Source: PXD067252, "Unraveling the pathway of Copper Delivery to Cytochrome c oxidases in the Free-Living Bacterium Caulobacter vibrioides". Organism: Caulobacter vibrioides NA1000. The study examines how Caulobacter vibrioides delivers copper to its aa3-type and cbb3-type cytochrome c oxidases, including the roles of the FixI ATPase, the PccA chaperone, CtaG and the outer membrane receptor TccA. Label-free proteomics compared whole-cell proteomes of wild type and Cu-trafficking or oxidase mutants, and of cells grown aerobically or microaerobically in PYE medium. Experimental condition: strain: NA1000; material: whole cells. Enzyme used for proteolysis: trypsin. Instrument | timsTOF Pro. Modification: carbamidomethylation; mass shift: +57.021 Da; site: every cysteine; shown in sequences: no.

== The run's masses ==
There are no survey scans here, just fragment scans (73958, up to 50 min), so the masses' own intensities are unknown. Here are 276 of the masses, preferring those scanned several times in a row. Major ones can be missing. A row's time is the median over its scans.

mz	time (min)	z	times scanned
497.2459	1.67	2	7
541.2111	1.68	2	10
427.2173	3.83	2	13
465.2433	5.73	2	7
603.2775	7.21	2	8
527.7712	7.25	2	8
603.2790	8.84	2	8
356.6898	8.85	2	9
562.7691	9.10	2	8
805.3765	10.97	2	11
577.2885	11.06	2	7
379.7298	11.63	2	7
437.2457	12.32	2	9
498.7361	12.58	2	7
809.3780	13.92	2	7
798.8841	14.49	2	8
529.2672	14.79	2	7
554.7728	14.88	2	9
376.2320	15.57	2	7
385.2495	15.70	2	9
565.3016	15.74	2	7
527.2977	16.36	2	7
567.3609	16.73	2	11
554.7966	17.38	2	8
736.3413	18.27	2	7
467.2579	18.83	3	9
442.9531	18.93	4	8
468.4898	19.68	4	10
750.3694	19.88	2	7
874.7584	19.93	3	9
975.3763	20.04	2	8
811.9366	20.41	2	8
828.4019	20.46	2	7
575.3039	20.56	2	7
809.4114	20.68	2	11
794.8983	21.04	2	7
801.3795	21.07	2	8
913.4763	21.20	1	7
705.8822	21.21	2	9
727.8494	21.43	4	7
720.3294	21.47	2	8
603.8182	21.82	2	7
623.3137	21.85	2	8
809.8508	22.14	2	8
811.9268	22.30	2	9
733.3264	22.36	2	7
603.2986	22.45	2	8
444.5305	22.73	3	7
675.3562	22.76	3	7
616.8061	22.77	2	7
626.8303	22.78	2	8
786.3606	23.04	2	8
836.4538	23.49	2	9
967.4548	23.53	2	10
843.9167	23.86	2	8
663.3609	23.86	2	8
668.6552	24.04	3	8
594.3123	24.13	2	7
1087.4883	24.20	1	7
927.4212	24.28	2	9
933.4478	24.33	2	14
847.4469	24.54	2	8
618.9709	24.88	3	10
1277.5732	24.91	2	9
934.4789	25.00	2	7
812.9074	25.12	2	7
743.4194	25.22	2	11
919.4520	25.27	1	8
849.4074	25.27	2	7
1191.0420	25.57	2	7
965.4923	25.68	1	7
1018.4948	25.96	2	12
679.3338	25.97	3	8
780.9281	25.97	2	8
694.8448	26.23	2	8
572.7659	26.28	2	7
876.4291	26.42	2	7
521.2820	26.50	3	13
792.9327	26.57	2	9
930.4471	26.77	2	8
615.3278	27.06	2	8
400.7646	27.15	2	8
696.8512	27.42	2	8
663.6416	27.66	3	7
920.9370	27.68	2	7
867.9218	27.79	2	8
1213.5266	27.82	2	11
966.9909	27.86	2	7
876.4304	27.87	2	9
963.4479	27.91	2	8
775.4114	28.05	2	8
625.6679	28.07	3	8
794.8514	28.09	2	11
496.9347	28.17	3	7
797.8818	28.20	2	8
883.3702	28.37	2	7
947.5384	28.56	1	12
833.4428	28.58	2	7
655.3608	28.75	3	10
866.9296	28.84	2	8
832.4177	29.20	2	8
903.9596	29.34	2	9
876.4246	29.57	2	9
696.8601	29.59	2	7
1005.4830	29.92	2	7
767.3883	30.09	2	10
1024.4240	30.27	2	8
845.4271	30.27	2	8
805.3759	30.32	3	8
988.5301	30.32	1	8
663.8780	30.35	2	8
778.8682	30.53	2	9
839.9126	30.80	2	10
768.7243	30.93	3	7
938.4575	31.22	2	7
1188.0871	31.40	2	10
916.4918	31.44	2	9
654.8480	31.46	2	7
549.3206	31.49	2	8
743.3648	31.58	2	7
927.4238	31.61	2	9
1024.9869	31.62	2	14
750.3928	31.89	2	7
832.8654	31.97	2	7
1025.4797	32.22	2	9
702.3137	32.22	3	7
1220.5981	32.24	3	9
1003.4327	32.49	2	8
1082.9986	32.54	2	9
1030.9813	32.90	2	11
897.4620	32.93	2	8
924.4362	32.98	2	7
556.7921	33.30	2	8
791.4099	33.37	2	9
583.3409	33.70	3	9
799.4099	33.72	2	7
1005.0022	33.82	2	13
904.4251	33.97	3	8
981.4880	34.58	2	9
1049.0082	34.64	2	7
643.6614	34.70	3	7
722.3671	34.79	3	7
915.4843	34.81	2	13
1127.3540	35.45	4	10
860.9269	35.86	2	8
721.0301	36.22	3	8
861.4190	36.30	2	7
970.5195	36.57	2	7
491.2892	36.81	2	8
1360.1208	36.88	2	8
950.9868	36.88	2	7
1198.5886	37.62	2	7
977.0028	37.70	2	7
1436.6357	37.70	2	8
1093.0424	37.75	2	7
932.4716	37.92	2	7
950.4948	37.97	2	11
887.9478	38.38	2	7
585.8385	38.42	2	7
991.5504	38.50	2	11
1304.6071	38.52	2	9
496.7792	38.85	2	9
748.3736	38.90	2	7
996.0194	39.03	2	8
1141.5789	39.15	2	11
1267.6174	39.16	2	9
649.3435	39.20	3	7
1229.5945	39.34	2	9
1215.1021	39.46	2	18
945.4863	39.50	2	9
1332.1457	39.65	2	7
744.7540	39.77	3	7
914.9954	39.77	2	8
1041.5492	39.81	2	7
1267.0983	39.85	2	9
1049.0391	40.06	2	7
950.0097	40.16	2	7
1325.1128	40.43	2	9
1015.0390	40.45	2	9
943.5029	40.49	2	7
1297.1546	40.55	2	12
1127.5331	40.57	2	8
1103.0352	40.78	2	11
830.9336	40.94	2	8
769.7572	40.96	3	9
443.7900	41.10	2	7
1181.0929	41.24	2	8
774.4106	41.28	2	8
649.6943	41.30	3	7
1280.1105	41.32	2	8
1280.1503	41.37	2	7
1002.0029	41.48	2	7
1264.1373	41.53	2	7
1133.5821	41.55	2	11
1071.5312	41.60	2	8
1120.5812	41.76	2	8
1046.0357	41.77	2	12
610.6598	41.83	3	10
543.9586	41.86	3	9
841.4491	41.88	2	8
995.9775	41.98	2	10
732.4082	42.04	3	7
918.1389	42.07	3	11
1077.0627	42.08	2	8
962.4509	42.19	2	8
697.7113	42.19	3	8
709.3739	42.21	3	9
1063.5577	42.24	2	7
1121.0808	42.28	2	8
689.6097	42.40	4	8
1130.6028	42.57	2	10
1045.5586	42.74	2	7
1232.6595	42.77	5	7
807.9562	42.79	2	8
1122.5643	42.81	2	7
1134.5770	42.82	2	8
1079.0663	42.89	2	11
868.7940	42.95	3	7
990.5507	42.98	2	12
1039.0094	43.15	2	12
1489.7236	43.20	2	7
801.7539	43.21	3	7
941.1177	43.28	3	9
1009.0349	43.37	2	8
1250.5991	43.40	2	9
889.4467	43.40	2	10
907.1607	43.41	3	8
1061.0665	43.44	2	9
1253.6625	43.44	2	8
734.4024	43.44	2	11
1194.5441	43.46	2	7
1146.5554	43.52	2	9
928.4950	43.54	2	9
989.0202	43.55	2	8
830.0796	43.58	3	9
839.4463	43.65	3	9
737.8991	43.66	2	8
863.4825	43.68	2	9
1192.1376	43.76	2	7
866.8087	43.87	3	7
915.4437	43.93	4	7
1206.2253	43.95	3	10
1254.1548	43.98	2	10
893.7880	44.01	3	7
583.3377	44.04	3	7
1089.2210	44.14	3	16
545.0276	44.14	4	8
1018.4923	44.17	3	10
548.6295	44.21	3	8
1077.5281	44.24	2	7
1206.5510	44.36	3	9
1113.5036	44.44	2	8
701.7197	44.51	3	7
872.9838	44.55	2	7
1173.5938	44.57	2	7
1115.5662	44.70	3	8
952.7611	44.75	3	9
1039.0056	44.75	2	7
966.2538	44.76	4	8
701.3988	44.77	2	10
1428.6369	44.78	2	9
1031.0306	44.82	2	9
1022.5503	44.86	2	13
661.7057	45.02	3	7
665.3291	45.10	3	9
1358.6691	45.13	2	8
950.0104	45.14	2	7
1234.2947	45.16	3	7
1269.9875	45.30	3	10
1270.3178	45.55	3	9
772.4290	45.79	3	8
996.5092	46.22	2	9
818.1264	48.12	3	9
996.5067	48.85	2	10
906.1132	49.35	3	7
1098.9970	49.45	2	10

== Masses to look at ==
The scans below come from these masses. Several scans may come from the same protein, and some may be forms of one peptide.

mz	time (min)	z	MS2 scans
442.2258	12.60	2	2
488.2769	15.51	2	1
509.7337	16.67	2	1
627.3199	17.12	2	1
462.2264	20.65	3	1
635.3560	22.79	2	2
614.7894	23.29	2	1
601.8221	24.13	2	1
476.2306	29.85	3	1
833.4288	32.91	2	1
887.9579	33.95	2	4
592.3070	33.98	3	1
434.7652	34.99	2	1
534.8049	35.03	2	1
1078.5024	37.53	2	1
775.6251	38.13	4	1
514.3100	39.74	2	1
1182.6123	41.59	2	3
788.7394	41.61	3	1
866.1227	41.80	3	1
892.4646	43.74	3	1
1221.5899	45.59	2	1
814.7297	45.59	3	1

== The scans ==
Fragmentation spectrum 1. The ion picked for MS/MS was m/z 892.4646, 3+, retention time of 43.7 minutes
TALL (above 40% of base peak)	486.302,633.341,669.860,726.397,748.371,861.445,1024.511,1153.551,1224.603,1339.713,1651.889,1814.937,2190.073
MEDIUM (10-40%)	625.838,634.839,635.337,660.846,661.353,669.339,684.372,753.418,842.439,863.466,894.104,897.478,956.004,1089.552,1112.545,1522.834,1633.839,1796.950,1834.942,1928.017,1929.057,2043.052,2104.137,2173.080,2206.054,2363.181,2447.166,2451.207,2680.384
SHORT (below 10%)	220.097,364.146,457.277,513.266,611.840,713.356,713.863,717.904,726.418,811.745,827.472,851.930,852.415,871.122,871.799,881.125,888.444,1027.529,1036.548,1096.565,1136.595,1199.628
What each peak is:
  486.302 y_4
  633.341 y_5
  748.371 y_6
  861.445 y_7
  1024.511 y_8
  1153.551 y_9
  1224.603 y_10
  669.339 y_11^2
  842.439 b_8
  669.860 b_13^2
  726.397 b_14^2
  1522.834 b_15
  1651.889 b_16
  1814.937 b_17
  1928.017 b_18
  2043.052 b_19
  2190.073 b_20
  1089.552 y_9-CH4SO
  625.838 b_12-NH3^2
  660.846 b_13-H2O^2
  661.353 b_13-NH3^2
  753.418 b_15-NH3^2
  1633.839 b_16-H2O
  1796.950 b_17-H2O
  956.004 b_18-NH3^2
  2173.080 b_20-NH3
Peptide: LLSGNSNRPLSQAIAEYLDM(+15.99)PLTR
Probability: 90%
Protein: Ribose-phosphate pyrophosphokinase (prs, B8GZV1)

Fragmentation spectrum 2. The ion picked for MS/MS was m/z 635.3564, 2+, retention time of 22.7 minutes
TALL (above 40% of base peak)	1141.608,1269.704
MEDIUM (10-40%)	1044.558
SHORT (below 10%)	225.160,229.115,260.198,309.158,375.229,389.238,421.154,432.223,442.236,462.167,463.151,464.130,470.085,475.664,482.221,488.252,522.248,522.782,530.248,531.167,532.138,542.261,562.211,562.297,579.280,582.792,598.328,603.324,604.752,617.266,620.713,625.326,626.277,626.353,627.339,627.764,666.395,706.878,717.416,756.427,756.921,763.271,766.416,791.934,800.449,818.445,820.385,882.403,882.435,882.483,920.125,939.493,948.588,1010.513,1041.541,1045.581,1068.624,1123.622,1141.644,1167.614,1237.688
What each peak is:
  260.198 y_2
  389.238 y_3
  717.416 y_7
  1044.558 y_10
  522.782 y_10^2
  1141.608 y_11
  666.395 b_6
  1010.513 b_10
  562.297 b_11^2
  800.449 y_8-H2O
  626.353 p-H2O^2
  1269.704 p
Peptide: KPPETLSGAELK
Probability: 99%
Protein: AcoR-family transcriptional regulator (CCNA_03694, A0A0H3CC89)

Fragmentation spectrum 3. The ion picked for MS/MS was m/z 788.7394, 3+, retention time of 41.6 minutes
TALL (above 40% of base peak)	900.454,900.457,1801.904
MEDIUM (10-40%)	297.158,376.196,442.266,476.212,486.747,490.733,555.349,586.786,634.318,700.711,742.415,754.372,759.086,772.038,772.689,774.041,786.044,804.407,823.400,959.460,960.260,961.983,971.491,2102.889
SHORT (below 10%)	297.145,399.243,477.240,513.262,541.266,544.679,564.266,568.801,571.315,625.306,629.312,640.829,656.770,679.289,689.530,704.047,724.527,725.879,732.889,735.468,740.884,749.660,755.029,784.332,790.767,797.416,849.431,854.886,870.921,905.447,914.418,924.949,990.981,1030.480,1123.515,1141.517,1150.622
What each peak is:
  376.196 y_4
  900.454 y_9
  971.491 y_10
  634.318 y_13^2
  905.447 y_19^2
  961.983 y_20^2
  442.266 b_5
  555.349 b_6
  477.240 y_10-H2O^2
  297.158 internal PAQ
Peptide: GLSALLGEVDAAPAQAPGEQLGGSR
Probability: 90%
Protein: Chromosome-partitioning protein ParB (parB, B8GW30)

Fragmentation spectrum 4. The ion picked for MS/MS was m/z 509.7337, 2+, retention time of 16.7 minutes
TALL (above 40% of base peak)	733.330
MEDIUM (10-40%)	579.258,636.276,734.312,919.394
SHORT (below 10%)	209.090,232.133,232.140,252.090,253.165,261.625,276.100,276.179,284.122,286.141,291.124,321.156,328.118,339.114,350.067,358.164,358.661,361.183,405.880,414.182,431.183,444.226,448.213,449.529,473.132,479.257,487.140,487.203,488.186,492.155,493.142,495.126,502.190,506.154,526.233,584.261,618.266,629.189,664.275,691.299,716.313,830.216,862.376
What each peak is:
  232.140 y_2
  361.183 y_3
  448.213 y_4
  579.258 y_5
  636.276 y_6
  733.330 y_7
  862.376 y_8
  919.394 y_9
  286.141 b_3
  618.266 y_6-H2O
  358.164 y_7-H2O^2
  276.100 internal GMS
  284.122 internal GEP
Peptide: VGEPGMSEGR
Probability: 99%
Protein: Chromosome-partitioning protein ParB (parB, B8GW30)

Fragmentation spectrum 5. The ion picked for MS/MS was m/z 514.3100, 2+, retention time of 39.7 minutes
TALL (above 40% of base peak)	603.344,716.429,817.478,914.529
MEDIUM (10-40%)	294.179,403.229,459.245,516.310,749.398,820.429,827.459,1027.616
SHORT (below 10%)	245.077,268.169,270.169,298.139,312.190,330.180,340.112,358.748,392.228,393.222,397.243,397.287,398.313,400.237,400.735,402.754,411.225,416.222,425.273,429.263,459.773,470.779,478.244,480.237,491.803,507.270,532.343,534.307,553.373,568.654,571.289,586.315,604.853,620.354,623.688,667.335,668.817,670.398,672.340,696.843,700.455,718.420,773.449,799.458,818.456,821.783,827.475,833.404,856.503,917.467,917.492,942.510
What each peak is:
  403.229 y_3
  516.310 y_4
  603.344 y_5
  716.429 y_6
  817.478 y_7
  914.529 y_8
  312.190 b_3
  425.273 b_4
  586.315 y_5-NH3
  799.458 y_7-H2O
  400.237 y_7-H2O^2
  294.179 b_3-H2O
  1027.616 p
  400.735 y_7-H2O^2+i
Peptide: LPTLSILDR
Probability: 99%
Protein: Uncharacterized protein (CCNA_02913, A0A0H3CDE9)

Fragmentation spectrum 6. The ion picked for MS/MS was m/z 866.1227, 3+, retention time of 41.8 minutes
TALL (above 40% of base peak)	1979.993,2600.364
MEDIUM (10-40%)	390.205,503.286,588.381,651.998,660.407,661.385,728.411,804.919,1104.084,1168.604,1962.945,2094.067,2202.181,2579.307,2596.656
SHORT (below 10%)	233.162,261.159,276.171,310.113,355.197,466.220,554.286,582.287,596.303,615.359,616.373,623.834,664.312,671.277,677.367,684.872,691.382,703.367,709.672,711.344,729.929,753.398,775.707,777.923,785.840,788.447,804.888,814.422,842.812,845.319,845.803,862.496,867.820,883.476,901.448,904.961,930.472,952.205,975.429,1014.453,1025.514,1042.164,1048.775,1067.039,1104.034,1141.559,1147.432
What each peak is:
  788.447 y_7
  615.359 y_11^2
  728.411 y_13^2
  814.422 y_15^2
  2094.067 y_19
  1104.084 y_20^2
  1168.604 y_21^2
  261.159 b_2
  390.205 b_3
  503.286 b_4
  616.373 b_5
  1141.559 b_10
  804.919 b_14^2
  904.961 b_16^2
  1025.514 b_18^2
  1962.945 y_18-H2O
  1067.039 b_19-H2O^2
  233.162 a_2
  310.113 internal HGD
  355.197 internal PEK
Peptide: FLELLSEHGDPEKIEAQLTAVEK
Probability: 90%
Protein: HAD superfamily hydrolase (CCNA_02908, A0A0H3CAA1)

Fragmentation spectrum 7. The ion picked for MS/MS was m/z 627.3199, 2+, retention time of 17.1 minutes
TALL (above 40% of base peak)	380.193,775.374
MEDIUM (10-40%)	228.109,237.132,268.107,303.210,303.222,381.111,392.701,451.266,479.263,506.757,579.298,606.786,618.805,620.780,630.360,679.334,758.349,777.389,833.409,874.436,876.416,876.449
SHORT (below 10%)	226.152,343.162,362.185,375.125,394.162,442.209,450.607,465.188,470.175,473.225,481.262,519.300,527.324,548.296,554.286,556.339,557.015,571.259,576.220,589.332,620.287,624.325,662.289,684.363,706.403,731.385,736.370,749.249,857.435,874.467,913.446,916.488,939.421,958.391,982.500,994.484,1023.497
What each peak is:
  303.210 y_2
  775.374 y_6
  874.436 y_7
  380.193 b_3
  479.263 b_4
  758.349 y_6-NH3
  857.435 y_7-NH3
  994.484 y_8-NH3
  362.185 b_3-H2O
  451.266 a_4
  618.805 p-NH3^2
Peptide: IEHVPMEDKR
Probability: 90%
Protein: Anti-sigma factor NepR (nepR, A0A0H3CFC9)

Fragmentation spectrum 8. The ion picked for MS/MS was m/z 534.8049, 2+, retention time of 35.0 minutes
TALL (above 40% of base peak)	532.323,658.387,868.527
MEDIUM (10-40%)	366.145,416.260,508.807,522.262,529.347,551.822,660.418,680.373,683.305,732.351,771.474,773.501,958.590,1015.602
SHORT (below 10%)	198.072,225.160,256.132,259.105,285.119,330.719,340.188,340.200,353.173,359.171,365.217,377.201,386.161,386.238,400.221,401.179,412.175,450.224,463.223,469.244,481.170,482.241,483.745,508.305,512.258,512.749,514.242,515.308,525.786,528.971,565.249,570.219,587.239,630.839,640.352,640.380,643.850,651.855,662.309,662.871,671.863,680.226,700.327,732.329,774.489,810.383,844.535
What each peak is:
  416.260 y_3
  529.347 y_4
  658.387 y_5
  771.474 y_6
  386.238 y_6^2
  868.527 y_7
  640.380 y_5-H2O
  522.262 b_5-H2O
  340.188 internal PIE
Peptide: EAPIEILQR
Probability: 99%
Protein: Chromosome-partitioning protein ParB (parB, B8GW30)
Looks chimeric with: AGLGEASGNALKPIFR, charge 3, m/z 534.30; its peaks: y_4 532.323, y_5 660.418, y_6 773.501, y_7 844.535, y_8 958.590, y_9 1015.602

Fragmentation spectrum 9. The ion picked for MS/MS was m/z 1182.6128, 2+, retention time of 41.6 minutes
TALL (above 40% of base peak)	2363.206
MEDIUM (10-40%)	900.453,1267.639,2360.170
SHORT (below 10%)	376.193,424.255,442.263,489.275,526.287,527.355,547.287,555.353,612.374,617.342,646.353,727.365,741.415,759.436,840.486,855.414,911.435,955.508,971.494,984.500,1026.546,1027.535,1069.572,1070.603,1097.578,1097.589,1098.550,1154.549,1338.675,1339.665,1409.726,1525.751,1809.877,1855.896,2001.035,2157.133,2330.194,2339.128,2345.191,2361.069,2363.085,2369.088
Same neutral mass as scan 3, in a different charge state and at about the same time. The peaks in common include scan 3's b_5, b_6, y_4, y_9 and y_10.
What each peak is:
  376.193 y_4
  489.275 y_5
  617.342 y_6
  900.453 y_9
  971.494 y_10
  1267.639 y_13
  1338.675 y_14
  1409.726 y_15
  1809.877 y_19
  1097.578 y_23^2
  442.263 b_5
  555.353 b_6
  612.374 b_7
  741.415 b_8
  840.486 b_9
  955.508 b_10
  1026.546 b_11
  1097.589 b_12
  424.255 b_5-H2O
  527.355 a_6
Peptide: GLSALLGEVDAAPAQAPGEQLGGSR
Probability: 99%
Protein: Chromosome-partitioning protein ParB (parB, B8GW30)

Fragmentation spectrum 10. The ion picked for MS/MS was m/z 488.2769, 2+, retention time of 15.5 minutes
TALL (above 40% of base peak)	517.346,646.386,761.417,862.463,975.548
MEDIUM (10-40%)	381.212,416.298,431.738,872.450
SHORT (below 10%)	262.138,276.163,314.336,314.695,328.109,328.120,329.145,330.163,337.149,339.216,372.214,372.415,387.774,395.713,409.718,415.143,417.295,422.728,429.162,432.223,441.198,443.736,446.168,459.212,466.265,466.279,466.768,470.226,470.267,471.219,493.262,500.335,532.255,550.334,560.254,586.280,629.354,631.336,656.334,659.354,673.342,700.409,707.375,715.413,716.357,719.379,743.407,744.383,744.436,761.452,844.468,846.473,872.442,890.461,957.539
What each peak is:
  416.298 y_3
  517.346 y_4
  646.386 y_5
  761.417 y_6
  381.212 y_6^2
  862.463 y_7
  431.738 y_7^2
  330.163 b_3
  459.212 b_4
  560.254 b_5
  673.342 b_6
  314.695 y_5-H2O^2
  743.407 y_6-H2O
  744.383 y_6-NH3
  422.728 y_7-H2O^2
  441.198 b_4-H2O
  975.548 p
Peptide: LTDETLKR
Probability: 99%
Protein: AcoR-family transcriptional regulator (CCNA_03694, A0A0H3CC89)

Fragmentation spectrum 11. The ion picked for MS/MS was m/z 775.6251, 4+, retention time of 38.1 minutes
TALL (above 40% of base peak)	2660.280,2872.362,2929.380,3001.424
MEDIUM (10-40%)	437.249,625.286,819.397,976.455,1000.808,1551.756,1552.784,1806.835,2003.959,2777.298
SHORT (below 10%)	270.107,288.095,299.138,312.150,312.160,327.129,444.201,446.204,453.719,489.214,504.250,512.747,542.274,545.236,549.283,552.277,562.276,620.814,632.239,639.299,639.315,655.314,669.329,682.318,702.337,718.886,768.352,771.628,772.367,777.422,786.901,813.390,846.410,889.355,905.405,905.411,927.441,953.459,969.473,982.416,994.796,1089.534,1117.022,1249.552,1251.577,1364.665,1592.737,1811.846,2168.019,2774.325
What each peak is:
  437.249 y_3
  552.277 y_4
  768.352 y_6
  905.411 y_7
  976.455 y_8
  1089.534 y_9
  1249.552 y_10
  625.286 y_10^2
  1592.737 y_13
  846.410 y_14^2
  1806.835 y_15
  953.459 y_16^2
  819.397 y_21^3
  2660.280 y_23
  2872.362 y_25
  2929.380 y_26
  1000.808 y_27^3
  444.201 y_7-H2O^2
  270.107 internal GPD
  327.129 internal GPDG
Peptide: VAGPDGFARPEPVDVETLCLAHSEDYVR
Probability: 99%
Protein: Deacetylase (CCNA_03763, A0A0H3CD28)

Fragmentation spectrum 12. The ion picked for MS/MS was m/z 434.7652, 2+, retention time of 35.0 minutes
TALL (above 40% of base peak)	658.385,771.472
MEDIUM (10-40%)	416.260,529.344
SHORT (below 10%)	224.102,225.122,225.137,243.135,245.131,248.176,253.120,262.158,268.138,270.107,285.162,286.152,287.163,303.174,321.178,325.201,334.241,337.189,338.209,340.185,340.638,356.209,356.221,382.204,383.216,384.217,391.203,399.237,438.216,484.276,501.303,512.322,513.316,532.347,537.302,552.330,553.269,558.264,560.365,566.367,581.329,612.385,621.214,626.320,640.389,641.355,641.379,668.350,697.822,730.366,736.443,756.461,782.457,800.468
Against scan 8, this peptide measures about 200.08 Da lighter. Shared peaks include that scan's y_3, y_4, y_5 and y_6.
What each peak is:
  303.174 y_2
  416.260 y_3
  529.344 y_4
  658.385 y_5
  771.472 y_6
  340.185 b_3
  286.152 y_2-NH3
  399.237 y_3-NH3
  512.322 y_4-NH3
  641.355 y_5-NH3
  321.178 y_5-NH3^2
  225.122 internal IE-H2O
  243.135 internal IE
  484.276 internal EILQ
Peptide: PIEILQR
Probability: 99%
Protein: Chromosome-partitioning protein ParB (parB, B8GW30)

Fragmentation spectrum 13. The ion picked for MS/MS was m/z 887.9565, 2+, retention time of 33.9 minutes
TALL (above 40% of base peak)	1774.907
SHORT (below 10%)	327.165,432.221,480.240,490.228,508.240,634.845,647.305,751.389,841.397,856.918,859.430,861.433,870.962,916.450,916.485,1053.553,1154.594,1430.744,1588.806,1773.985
What each peak is:
  432.221 y_4
  647.305 y_7
  916.485 y_10
  1053.553 y_11
  1154.594 y_12
  1430.744 y_14
  751.389 y_15^2
  1588.806 y_16
  508.240 b_5
  859.430 b_8
  916.450 b_9
  327.165 b_4-H2O
  490.228 b_5-H2O
  1774.907 p
Peptide: SVSAYITHGVLSGAAADR
Probability: 99%
Protein: Ribose-phosphate pyrophosphokinase (prs, B8GZV1)

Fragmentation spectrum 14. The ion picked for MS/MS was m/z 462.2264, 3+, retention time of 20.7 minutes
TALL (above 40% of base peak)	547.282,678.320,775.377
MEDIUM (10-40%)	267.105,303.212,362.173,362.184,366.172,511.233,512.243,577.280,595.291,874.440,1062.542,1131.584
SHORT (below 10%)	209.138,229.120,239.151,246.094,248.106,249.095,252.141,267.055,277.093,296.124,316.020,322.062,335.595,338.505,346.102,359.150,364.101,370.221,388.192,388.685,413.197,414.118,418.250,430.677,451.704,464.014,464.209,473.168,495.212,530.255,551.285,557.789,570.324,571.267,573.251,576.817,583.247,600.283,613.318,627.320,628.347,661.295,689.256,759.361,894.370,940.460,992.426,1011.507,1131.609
Against scan 7, this peptide measures about 131.03 Da heavier. The peaks in common include scan 7's y_2, y_6 and y_7. Shifted by that mass: that scan's b_3 to 511.233 (b_4 here).
What each peak is:
  303.212 y_2
  547.282 y_4
  678.320 y_5
  775.377 y_6
  388.192 y_6^2
  874.440 y_7
  1011.507 y_8
  627.320 y_10^2
  511.233 b_4
  530.255 y_4-NH3
  661.295 y_5-NH3
  473.168 internal PMED
Peptide: MIEHVPMEDKR
Probability: 99%
Protein: Anti-sigma factor NepR (nepR, A0A0H3CFC9)

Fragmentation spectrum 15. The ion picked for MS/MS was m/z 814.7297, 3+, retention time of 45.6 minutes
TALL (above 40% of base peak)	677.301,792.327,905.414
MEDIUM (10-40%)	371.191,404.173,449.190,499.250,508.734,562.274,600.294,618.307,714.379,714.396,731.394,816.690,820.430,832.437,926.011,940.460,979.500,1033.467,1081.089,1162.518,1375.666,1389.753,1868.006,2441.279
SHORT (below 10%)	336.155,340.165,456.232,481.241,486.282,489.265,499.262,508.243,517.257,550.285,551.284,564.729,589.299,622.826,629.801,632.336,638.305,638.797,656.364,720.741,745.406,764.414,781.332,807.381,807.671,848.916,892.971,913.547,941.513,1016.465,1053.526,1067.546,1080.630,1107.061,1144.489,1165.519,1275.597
What each peak is:
  449.190 y_3
  562.274 y_4
  677.301 y_5
  792.327 y_6
  905.414 y_7
  1033.467 y_8
  1162.518 y_9
  1275.597 y_10
  638.305 y_10^2
  404.173 b_5
  517.257 b_6
  618.307 b_7
  731.394 b_8
  832.437 b_9
  1144.489 y_9-H2O
  499.250 b_6-H2O
  600.294 b_7-H2O
  489.265 a_6
  336.155 internal TYA
  371.191 internal LEQ
Peptide: GSTGTLTITYATLEQLDDLCNR
Probability: 99%
Protein: Chromosome-partitioning protein ParB (parB, B8GW30)

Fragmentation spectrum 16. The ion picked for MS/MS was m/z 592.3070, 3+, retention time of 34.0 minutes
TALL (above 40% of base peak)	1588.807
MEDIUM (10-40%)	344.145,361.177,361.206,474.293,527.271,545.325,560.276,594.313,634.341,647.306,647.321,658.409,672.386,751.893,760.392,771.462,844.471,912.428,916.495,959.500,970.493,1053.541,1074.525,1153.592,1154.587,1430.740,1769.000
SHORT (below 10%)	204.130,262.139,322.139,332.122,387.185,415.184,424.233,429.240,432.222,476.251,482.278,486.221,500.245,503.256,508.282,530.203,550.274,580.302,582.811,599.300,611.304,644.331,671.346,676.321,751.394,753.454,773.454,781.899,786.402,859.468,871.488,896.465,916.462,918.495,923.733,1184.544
The same neutral mass as scan 13, at another charge and at about the same time. The peaks in common include scan 13's y_4, y_7, y_10, y_11, y_12, y_14, y_15^2 and y_16.
What each peak is:
  361.177 y_3
  432.222 y_4
  503.256 y_5
  560.276 y_6
  647.306 y_7
  760.392 y_8
  859.468 y_9
  916.495 y_10
  1053.541 y_11
  527.271 y_11^2
  1154.587 y_12
  634.341 y_13^2
  1430.740 y_14
  751.394 y_15^2
  1588.807 y_16
  916.462 b_9
  786.402 y_16-NH3^2
  322.139 internal SAY
Peptide: SVSAYITHGVLSGAAADR
Probability: 99%
Protein: Ribose-phosphate pyrophosphokinase (prs, B8GZV1)

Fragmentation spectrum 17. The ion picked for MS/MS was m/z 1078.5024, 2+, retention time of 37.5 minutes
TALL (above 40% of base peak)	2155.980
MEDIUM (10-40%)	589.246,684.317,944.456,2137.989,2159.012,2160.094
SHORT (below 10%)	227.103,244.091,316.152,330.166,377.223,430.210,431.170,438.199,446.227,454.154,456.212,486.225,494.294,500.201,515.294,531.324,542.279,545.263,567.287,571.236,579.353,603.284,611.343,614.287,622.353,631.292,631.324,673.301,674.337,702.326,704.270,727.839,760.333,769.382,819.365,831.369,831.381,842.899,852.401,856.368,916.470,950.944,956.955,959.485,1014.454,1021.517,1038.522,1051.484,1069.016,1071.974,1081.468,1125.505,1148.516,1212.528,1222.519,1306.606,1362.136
What each peak is:
  494.294 y_4
  622.353 y_6
  852.401 y_8
  1125.505 y_11
  1212.528 y_12
  727.839 y_14^2
  589.246 b_6
  702.326 b_7
  831.369 b_8
  944.456 b_9
  456.212 b_5-H2O
  571.236 b_6-H2O
  684.317 b_7-H2O
  674.337 a_7
  2155.980 p
  244.091 internal DGA
  330.166 internal ELS
Peptide: ASSDLDIELSDGTDDGAYLAK
Probability: 90%
Protein: Deacetylase (CCNA_03763, A0A0H3CD28)

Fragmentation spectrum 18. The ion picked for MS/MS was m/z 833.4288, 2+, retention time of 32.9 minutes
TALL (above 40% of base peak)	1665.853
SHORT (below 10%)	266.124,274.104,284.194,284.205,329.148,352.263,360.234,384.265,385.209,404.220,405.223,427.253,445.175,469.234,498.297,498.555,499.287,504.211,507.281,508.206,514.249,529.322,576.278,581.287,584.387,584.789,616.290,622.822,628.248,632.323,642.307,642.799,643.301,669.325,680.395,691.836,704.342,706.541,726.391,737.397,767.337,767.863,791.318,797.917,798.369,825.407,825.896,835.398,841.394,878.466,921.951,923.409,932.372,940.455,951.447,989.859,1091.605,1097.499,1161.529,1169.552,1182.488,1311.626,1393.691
What each peak is:
  404.220 y_4
  576.278 y_6
  704.342 y_7
  841.394 y_8
  940.455 y_9
  584.789 y_11^2
  642.307 y_12^2
  691.836 y_13^2
  797.917 y_15^2
  284.194 b_3
  498.297 b_5
  726.391 b_7
  622.822 b_12-H2O^2
  1665.853 p
Peptide: ALVVDLDVHQGDGTAR
Probability: 99%
Protein: Deacetylase (CCNA_03763, A0A0H3CD28)

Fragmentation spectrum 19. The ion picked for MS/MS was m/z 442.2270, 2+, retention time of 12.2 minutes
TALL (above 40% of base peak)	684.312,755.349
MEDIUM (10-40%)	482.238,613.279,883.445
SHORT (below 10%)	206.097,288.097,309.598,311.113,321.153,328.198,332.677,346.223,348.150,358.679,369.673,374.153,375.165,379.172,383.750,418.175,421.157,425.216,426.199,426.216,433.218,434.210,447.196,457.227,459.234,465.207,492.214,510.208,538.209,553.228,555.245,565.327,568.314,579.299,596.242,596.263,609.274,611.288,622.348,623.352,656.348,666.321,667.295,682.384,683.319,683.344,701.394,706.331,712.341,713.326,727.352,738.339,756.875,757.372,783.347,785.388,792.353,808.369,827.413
What each peak is:
  425.216 y_3
  482.238 y_4
  613.279 y_5
  684.312 y_6
  755.349 y_7
  459.234 b_5
  321.153 y_2-NH3
  465.207 y_4-NH3
  596.242 y_5-NH3
  667.295 y_6-NH3
  433.218 p-H2O^2
  883.445 p
Peptide: KAAMGSYR
Probability: 99%
Protein: Uncharacterized protein (CCNA_02913, A0A0H3CDE9)

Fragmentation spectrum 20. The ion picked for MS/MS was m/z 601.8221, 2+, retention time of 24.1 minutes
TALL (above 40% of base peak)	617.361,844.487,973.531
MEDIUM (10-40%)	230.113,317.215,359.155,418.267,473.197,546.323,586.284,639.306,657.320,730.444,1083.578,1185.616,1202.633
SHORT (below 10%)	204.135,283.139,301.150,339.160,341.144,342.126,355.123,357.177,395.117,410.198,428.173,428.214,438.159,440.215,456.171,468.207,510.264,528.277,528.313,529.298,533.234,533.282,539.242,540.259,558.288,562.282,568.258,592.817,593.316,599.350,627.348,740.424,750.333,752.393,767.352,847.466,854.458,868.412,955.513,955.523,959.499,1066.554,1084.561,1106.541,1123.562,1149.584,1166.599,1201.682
What each peak is:
  204.135 y_2
  317.215 y_3
  418.267 y_4
  546.323 y_5
  617.361 y_6
  730.444 y_7
  844.487 y_8
  973.531 y_9
  230.113 b_2
  359.155 b_3
  473.197 b_4
  586.284 b_5
  657.320 b_6
  528.313 y_5-H2O
  529.298 y_5-NH3
  599.350 y_6-H2O
  955.523 y_9-H2O
  1083.578 y_10-H2O
  1084.561 y_10-NH3
  341.144 b_3-H2O
  342.126 b_3-NH3
  456.171 b_4-NH3
  639.306 b_6-H2O
  868.412 b_8-H2O
  558.288 a_5
  592.817 p-H2O^2
  1202.633 p
  283.139 internal AQT-H2O
  301.150 internal AQT
  357.177 internal ENI
  428.214 internal ENIA
  593.316 p-H2O^2+i
Peptide: TQENIAQTIGK
Probability: 99%
Protein: Chromosome-partitioning protein ParB (parB, B8GW30)

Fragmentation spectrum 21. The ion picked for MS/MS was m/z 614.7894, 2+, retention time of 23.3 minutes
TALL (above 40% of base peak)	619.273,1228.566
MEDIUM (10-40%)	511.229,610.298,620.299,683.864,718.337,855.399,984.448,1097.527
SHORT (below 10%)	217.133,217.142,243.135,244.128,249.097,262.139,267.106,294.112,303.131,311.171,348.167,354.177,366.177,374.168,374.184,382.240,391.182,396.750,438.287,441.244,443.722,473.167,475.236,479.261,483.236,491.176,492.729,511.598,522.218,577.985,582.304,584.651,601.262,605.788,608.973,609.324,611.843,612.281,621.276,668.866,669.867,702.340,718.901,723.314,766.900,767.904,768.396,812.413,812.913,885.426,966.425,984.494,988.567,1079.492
Relative to scan 14, this peptide measures about 156.09 Da lighter. Shared peaks include scan 14's b_4. Shifted by that mass: scan 14's y_4 to 391.182 (y_3 here), y_5 to 522.218 (y_4 here), y_6 to 619.273 (y_5 here), y_7 to 718.337 (y_6 here), y_8 to 855.399 (y_7 here).
What each peak is:
  262.139 y_2
  391.182 y_3
  522.218 y_4
  619.273 y_5
  718.337 y_6
  855.399 y_7
  984.448 y_8
  492.729 y_8^2
  1097.527 y_9
  374.168 b_3
  511.229 b_4
  610.298 b_5
  354.177 b_6^2
  244.128 y_2-H2O
  601.262 y_5-H2O
  966.425 y_8-H2O
  217.133 a_2
  483.236 a_4
  582.304 a_5
  605.788 p-H2O^2
  1228.566 p
  243.135 internal IE
  249.097 internal EH-H2O
  267.106 internal EH
  348.167 internal EHV-H2O
  366.177 internal EHV
  473.167 internal PMED
  479.261 internal IEHV
Peptide: MIEHVPMEDK
Probability: 99%
Protein: Anti-sigma factor NepR (nepR, A0A0H3CFC9)

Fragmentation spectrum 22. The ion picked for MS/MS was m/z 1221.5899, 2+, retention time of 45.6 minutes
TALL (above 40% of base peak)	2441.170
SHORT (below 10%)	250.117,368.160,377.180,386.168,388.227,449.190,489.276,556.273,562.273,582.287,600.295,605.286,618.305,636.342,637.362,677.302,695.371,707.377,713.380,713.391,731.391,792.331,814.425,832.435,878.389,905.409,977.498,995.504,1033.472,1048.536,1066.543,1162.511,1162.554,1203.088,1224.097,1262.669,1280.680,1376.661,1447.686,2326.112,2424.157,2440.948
Same neutral mass as scan 15, in a different charge state and at about the same time. Recurring here: that scan's b_9, y_3, y_4, y_5, y_6, y_7, y_8 and y_9.
What each peak is:
  449.190 y_3
  562.273 y_4
  677.302 y_5
  792.331 y_6
  905.409 y_7
  1033.472 y_8
  1162.511 y_9
  1376.661 y_11
  1447.686 y_12
  618.305 b_7
  731.391 b_8
  832.435 b_9
  995.504 b_10
  1066.543 b_11
  1280.680 b_13
  386.168 b_5-H2O
  600.295 b_7-H2O
  713.380 b_8-H2O
  814.425 b_9-H2O
  977.498 b_10-H2O
  1048.536 b_11-H2O
  1262.669 b_13-H2O
Peptide: GSTGTLTITYATLEQLDDLCNR
Probability: 99%
Protein: Chromosome-partitioning protein ParB (parB, B8GW30)
Looks chimeric with: NYVDLSADWDVNDNLAFTGGVR, charge 2, m/z 1221.07; its peaks: b_3 377.180, y_4 388.227, y_5 489.276, y_6 636.342, y_7 707.377, b_8 878.389

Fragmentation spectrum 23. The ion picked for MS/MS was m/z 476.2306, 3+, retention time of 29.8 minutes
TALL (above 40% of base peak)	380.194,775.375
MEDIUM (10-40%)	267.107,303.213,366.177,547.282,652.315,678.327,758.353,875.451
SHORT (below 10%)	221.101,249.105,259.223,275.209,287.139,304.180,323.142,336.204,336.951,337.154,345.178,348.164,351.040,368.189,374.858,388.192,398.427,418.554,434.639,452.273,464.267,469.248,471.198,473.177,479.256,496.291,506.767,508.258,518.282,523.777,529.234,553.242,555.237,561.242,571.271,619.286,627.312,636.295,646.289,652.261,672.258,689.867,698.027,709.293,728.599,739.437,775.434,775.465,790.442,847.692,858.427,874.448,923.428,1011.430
Compared with scan 14, the neutral mass is about 42.01 Da heavier. Shared peaks include scan 14's y_2, y_4, y_5, y_6, y_6^2, y_7 and y_10^2. Moved by the same mass: scan 14's b_4 to 553.242.
What each peak is:
  303.213 y_2
  547.282 y_4
  678.327 y_5
  775.375 y_6
  388.192 y_6^2
  874.448 y_7
  627.312 y_10^2
  287.139 b_2
  553.242 b_4
  652.315 b_5
  758.353 y_6-NH3
  366.177 b_6-H2O^2
  267.107 internal EH
  380.194 internal IEH
Peptide: (+42.01)-MIEHVPMEDKR
Probability: 99%
Protein: Anti-sigma factor NepR (nepR, A0A0H3CFC9)

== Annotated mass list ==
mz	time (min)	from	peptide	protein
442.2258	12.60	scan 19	KAAMGSYR	Uncharacterized protein (A0A0H3CDE9)
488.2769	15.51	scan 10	LTDETLKR	AcoR-family transcriptional regulator (A0A0H3CC89)
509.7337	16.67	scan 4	VGEPGMSEGR	parB
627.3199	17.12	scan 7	IEHVPMEDKR	nepR
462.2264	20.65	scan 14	MIEHVPMEDKR	nepR
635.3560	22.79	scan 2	KPPETLSGAELK	AcoR-family transcriptional regulator (A0A0H3CC89)
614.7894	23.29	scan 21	MIEHVPMEDK	nepR
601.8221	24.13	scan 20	TQENIAQTIGK	parB
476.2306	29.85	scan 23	(+42.01)-MIEHVPMEDKR	nepR
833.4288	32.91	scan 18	ALVVDLDVHQGDGTAR	Deacetylase (A0A0H3CD28)
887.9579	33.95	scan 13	SVSAYITHGVLSGAAADR	prs
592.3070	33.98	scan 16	SVSAYITHGVLSGAAADR	prs
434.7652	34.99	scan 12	PIEILQR	parB
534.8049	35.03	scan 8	EAPIEILQR	parB
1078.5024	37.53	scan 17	ASSDLDIELSDGTDDGAYLAK	Deacetylase (A0A0H3CD28)
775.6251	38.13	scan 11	VAGPDGFARPEPVDVETLCLAHSEDYVR	Deacetylase (A0A0H3CD28)
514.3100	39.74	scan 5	LPTLSILDR	Uncharacterized protein (A0A0H3CDE9)
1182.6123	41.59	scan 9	GLSALLGEVDAAPAQAPGEQLGGSR	parB
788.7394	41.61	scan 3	GLSALLGEVDAAPAQAPGEQLGGSR	parB
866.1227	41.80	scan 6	FLELLSEHGDPEKIEAQLTAVEK	HAD superfamily hydrolase (A0A0H3CAA1)
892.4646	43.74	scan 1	LLSGNSNRPLSQAIAEYLDM(+15.99)PLTR	prs
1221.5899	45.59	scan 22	GSTGTLTITYATLEQLDDLCNR	parB
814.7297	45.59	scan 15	GSTGTLTITYATLEQLDDLCNR	parB

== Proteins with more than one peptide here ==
- Scans 1, 13 and 16: 2 peptides of Ribose-phosphate pyrophosphokinase (prs, B8GZV1). These scans cover residues 3-26 and 241-258 of its 312 residues.
- Scans 2 and 10: 2 peptides of AcoR-family transcriptional regulator (CCNA_03694, A0A0H3CC89). These scans cover residues 41-52 and 247-254 of its 314 residues.
- Scans 3, 4, 8, 9, 12, 15, 20 and 22: 6 peptides of Chromosome-partitioning protein ParB (parB, B8GW30). These scans cover residues 6-15, 21-54, 161-171 and 278-299 of its 304 residues.
- Scans 5 and 19: 2 peptides of Uncharacterized protein (CCNA_02913, A0A0H3CDE9). These scans cover residues 93-101 and 158-165 of its 185 residues.
- Scans 7, 14, 21 and 23: 3 peptides of Anti-sigma factor NepR (nepR, A0A0H3CFC9). These scans cover residues 1-11 of its 61 residues.
- Scans 11, 17 and 18: 3 peptides of Deacetylase (CCNA_03763, A0A0H3CD28). These scans cover residues 40-67, 154-169 and 193-213 of its 304 residues.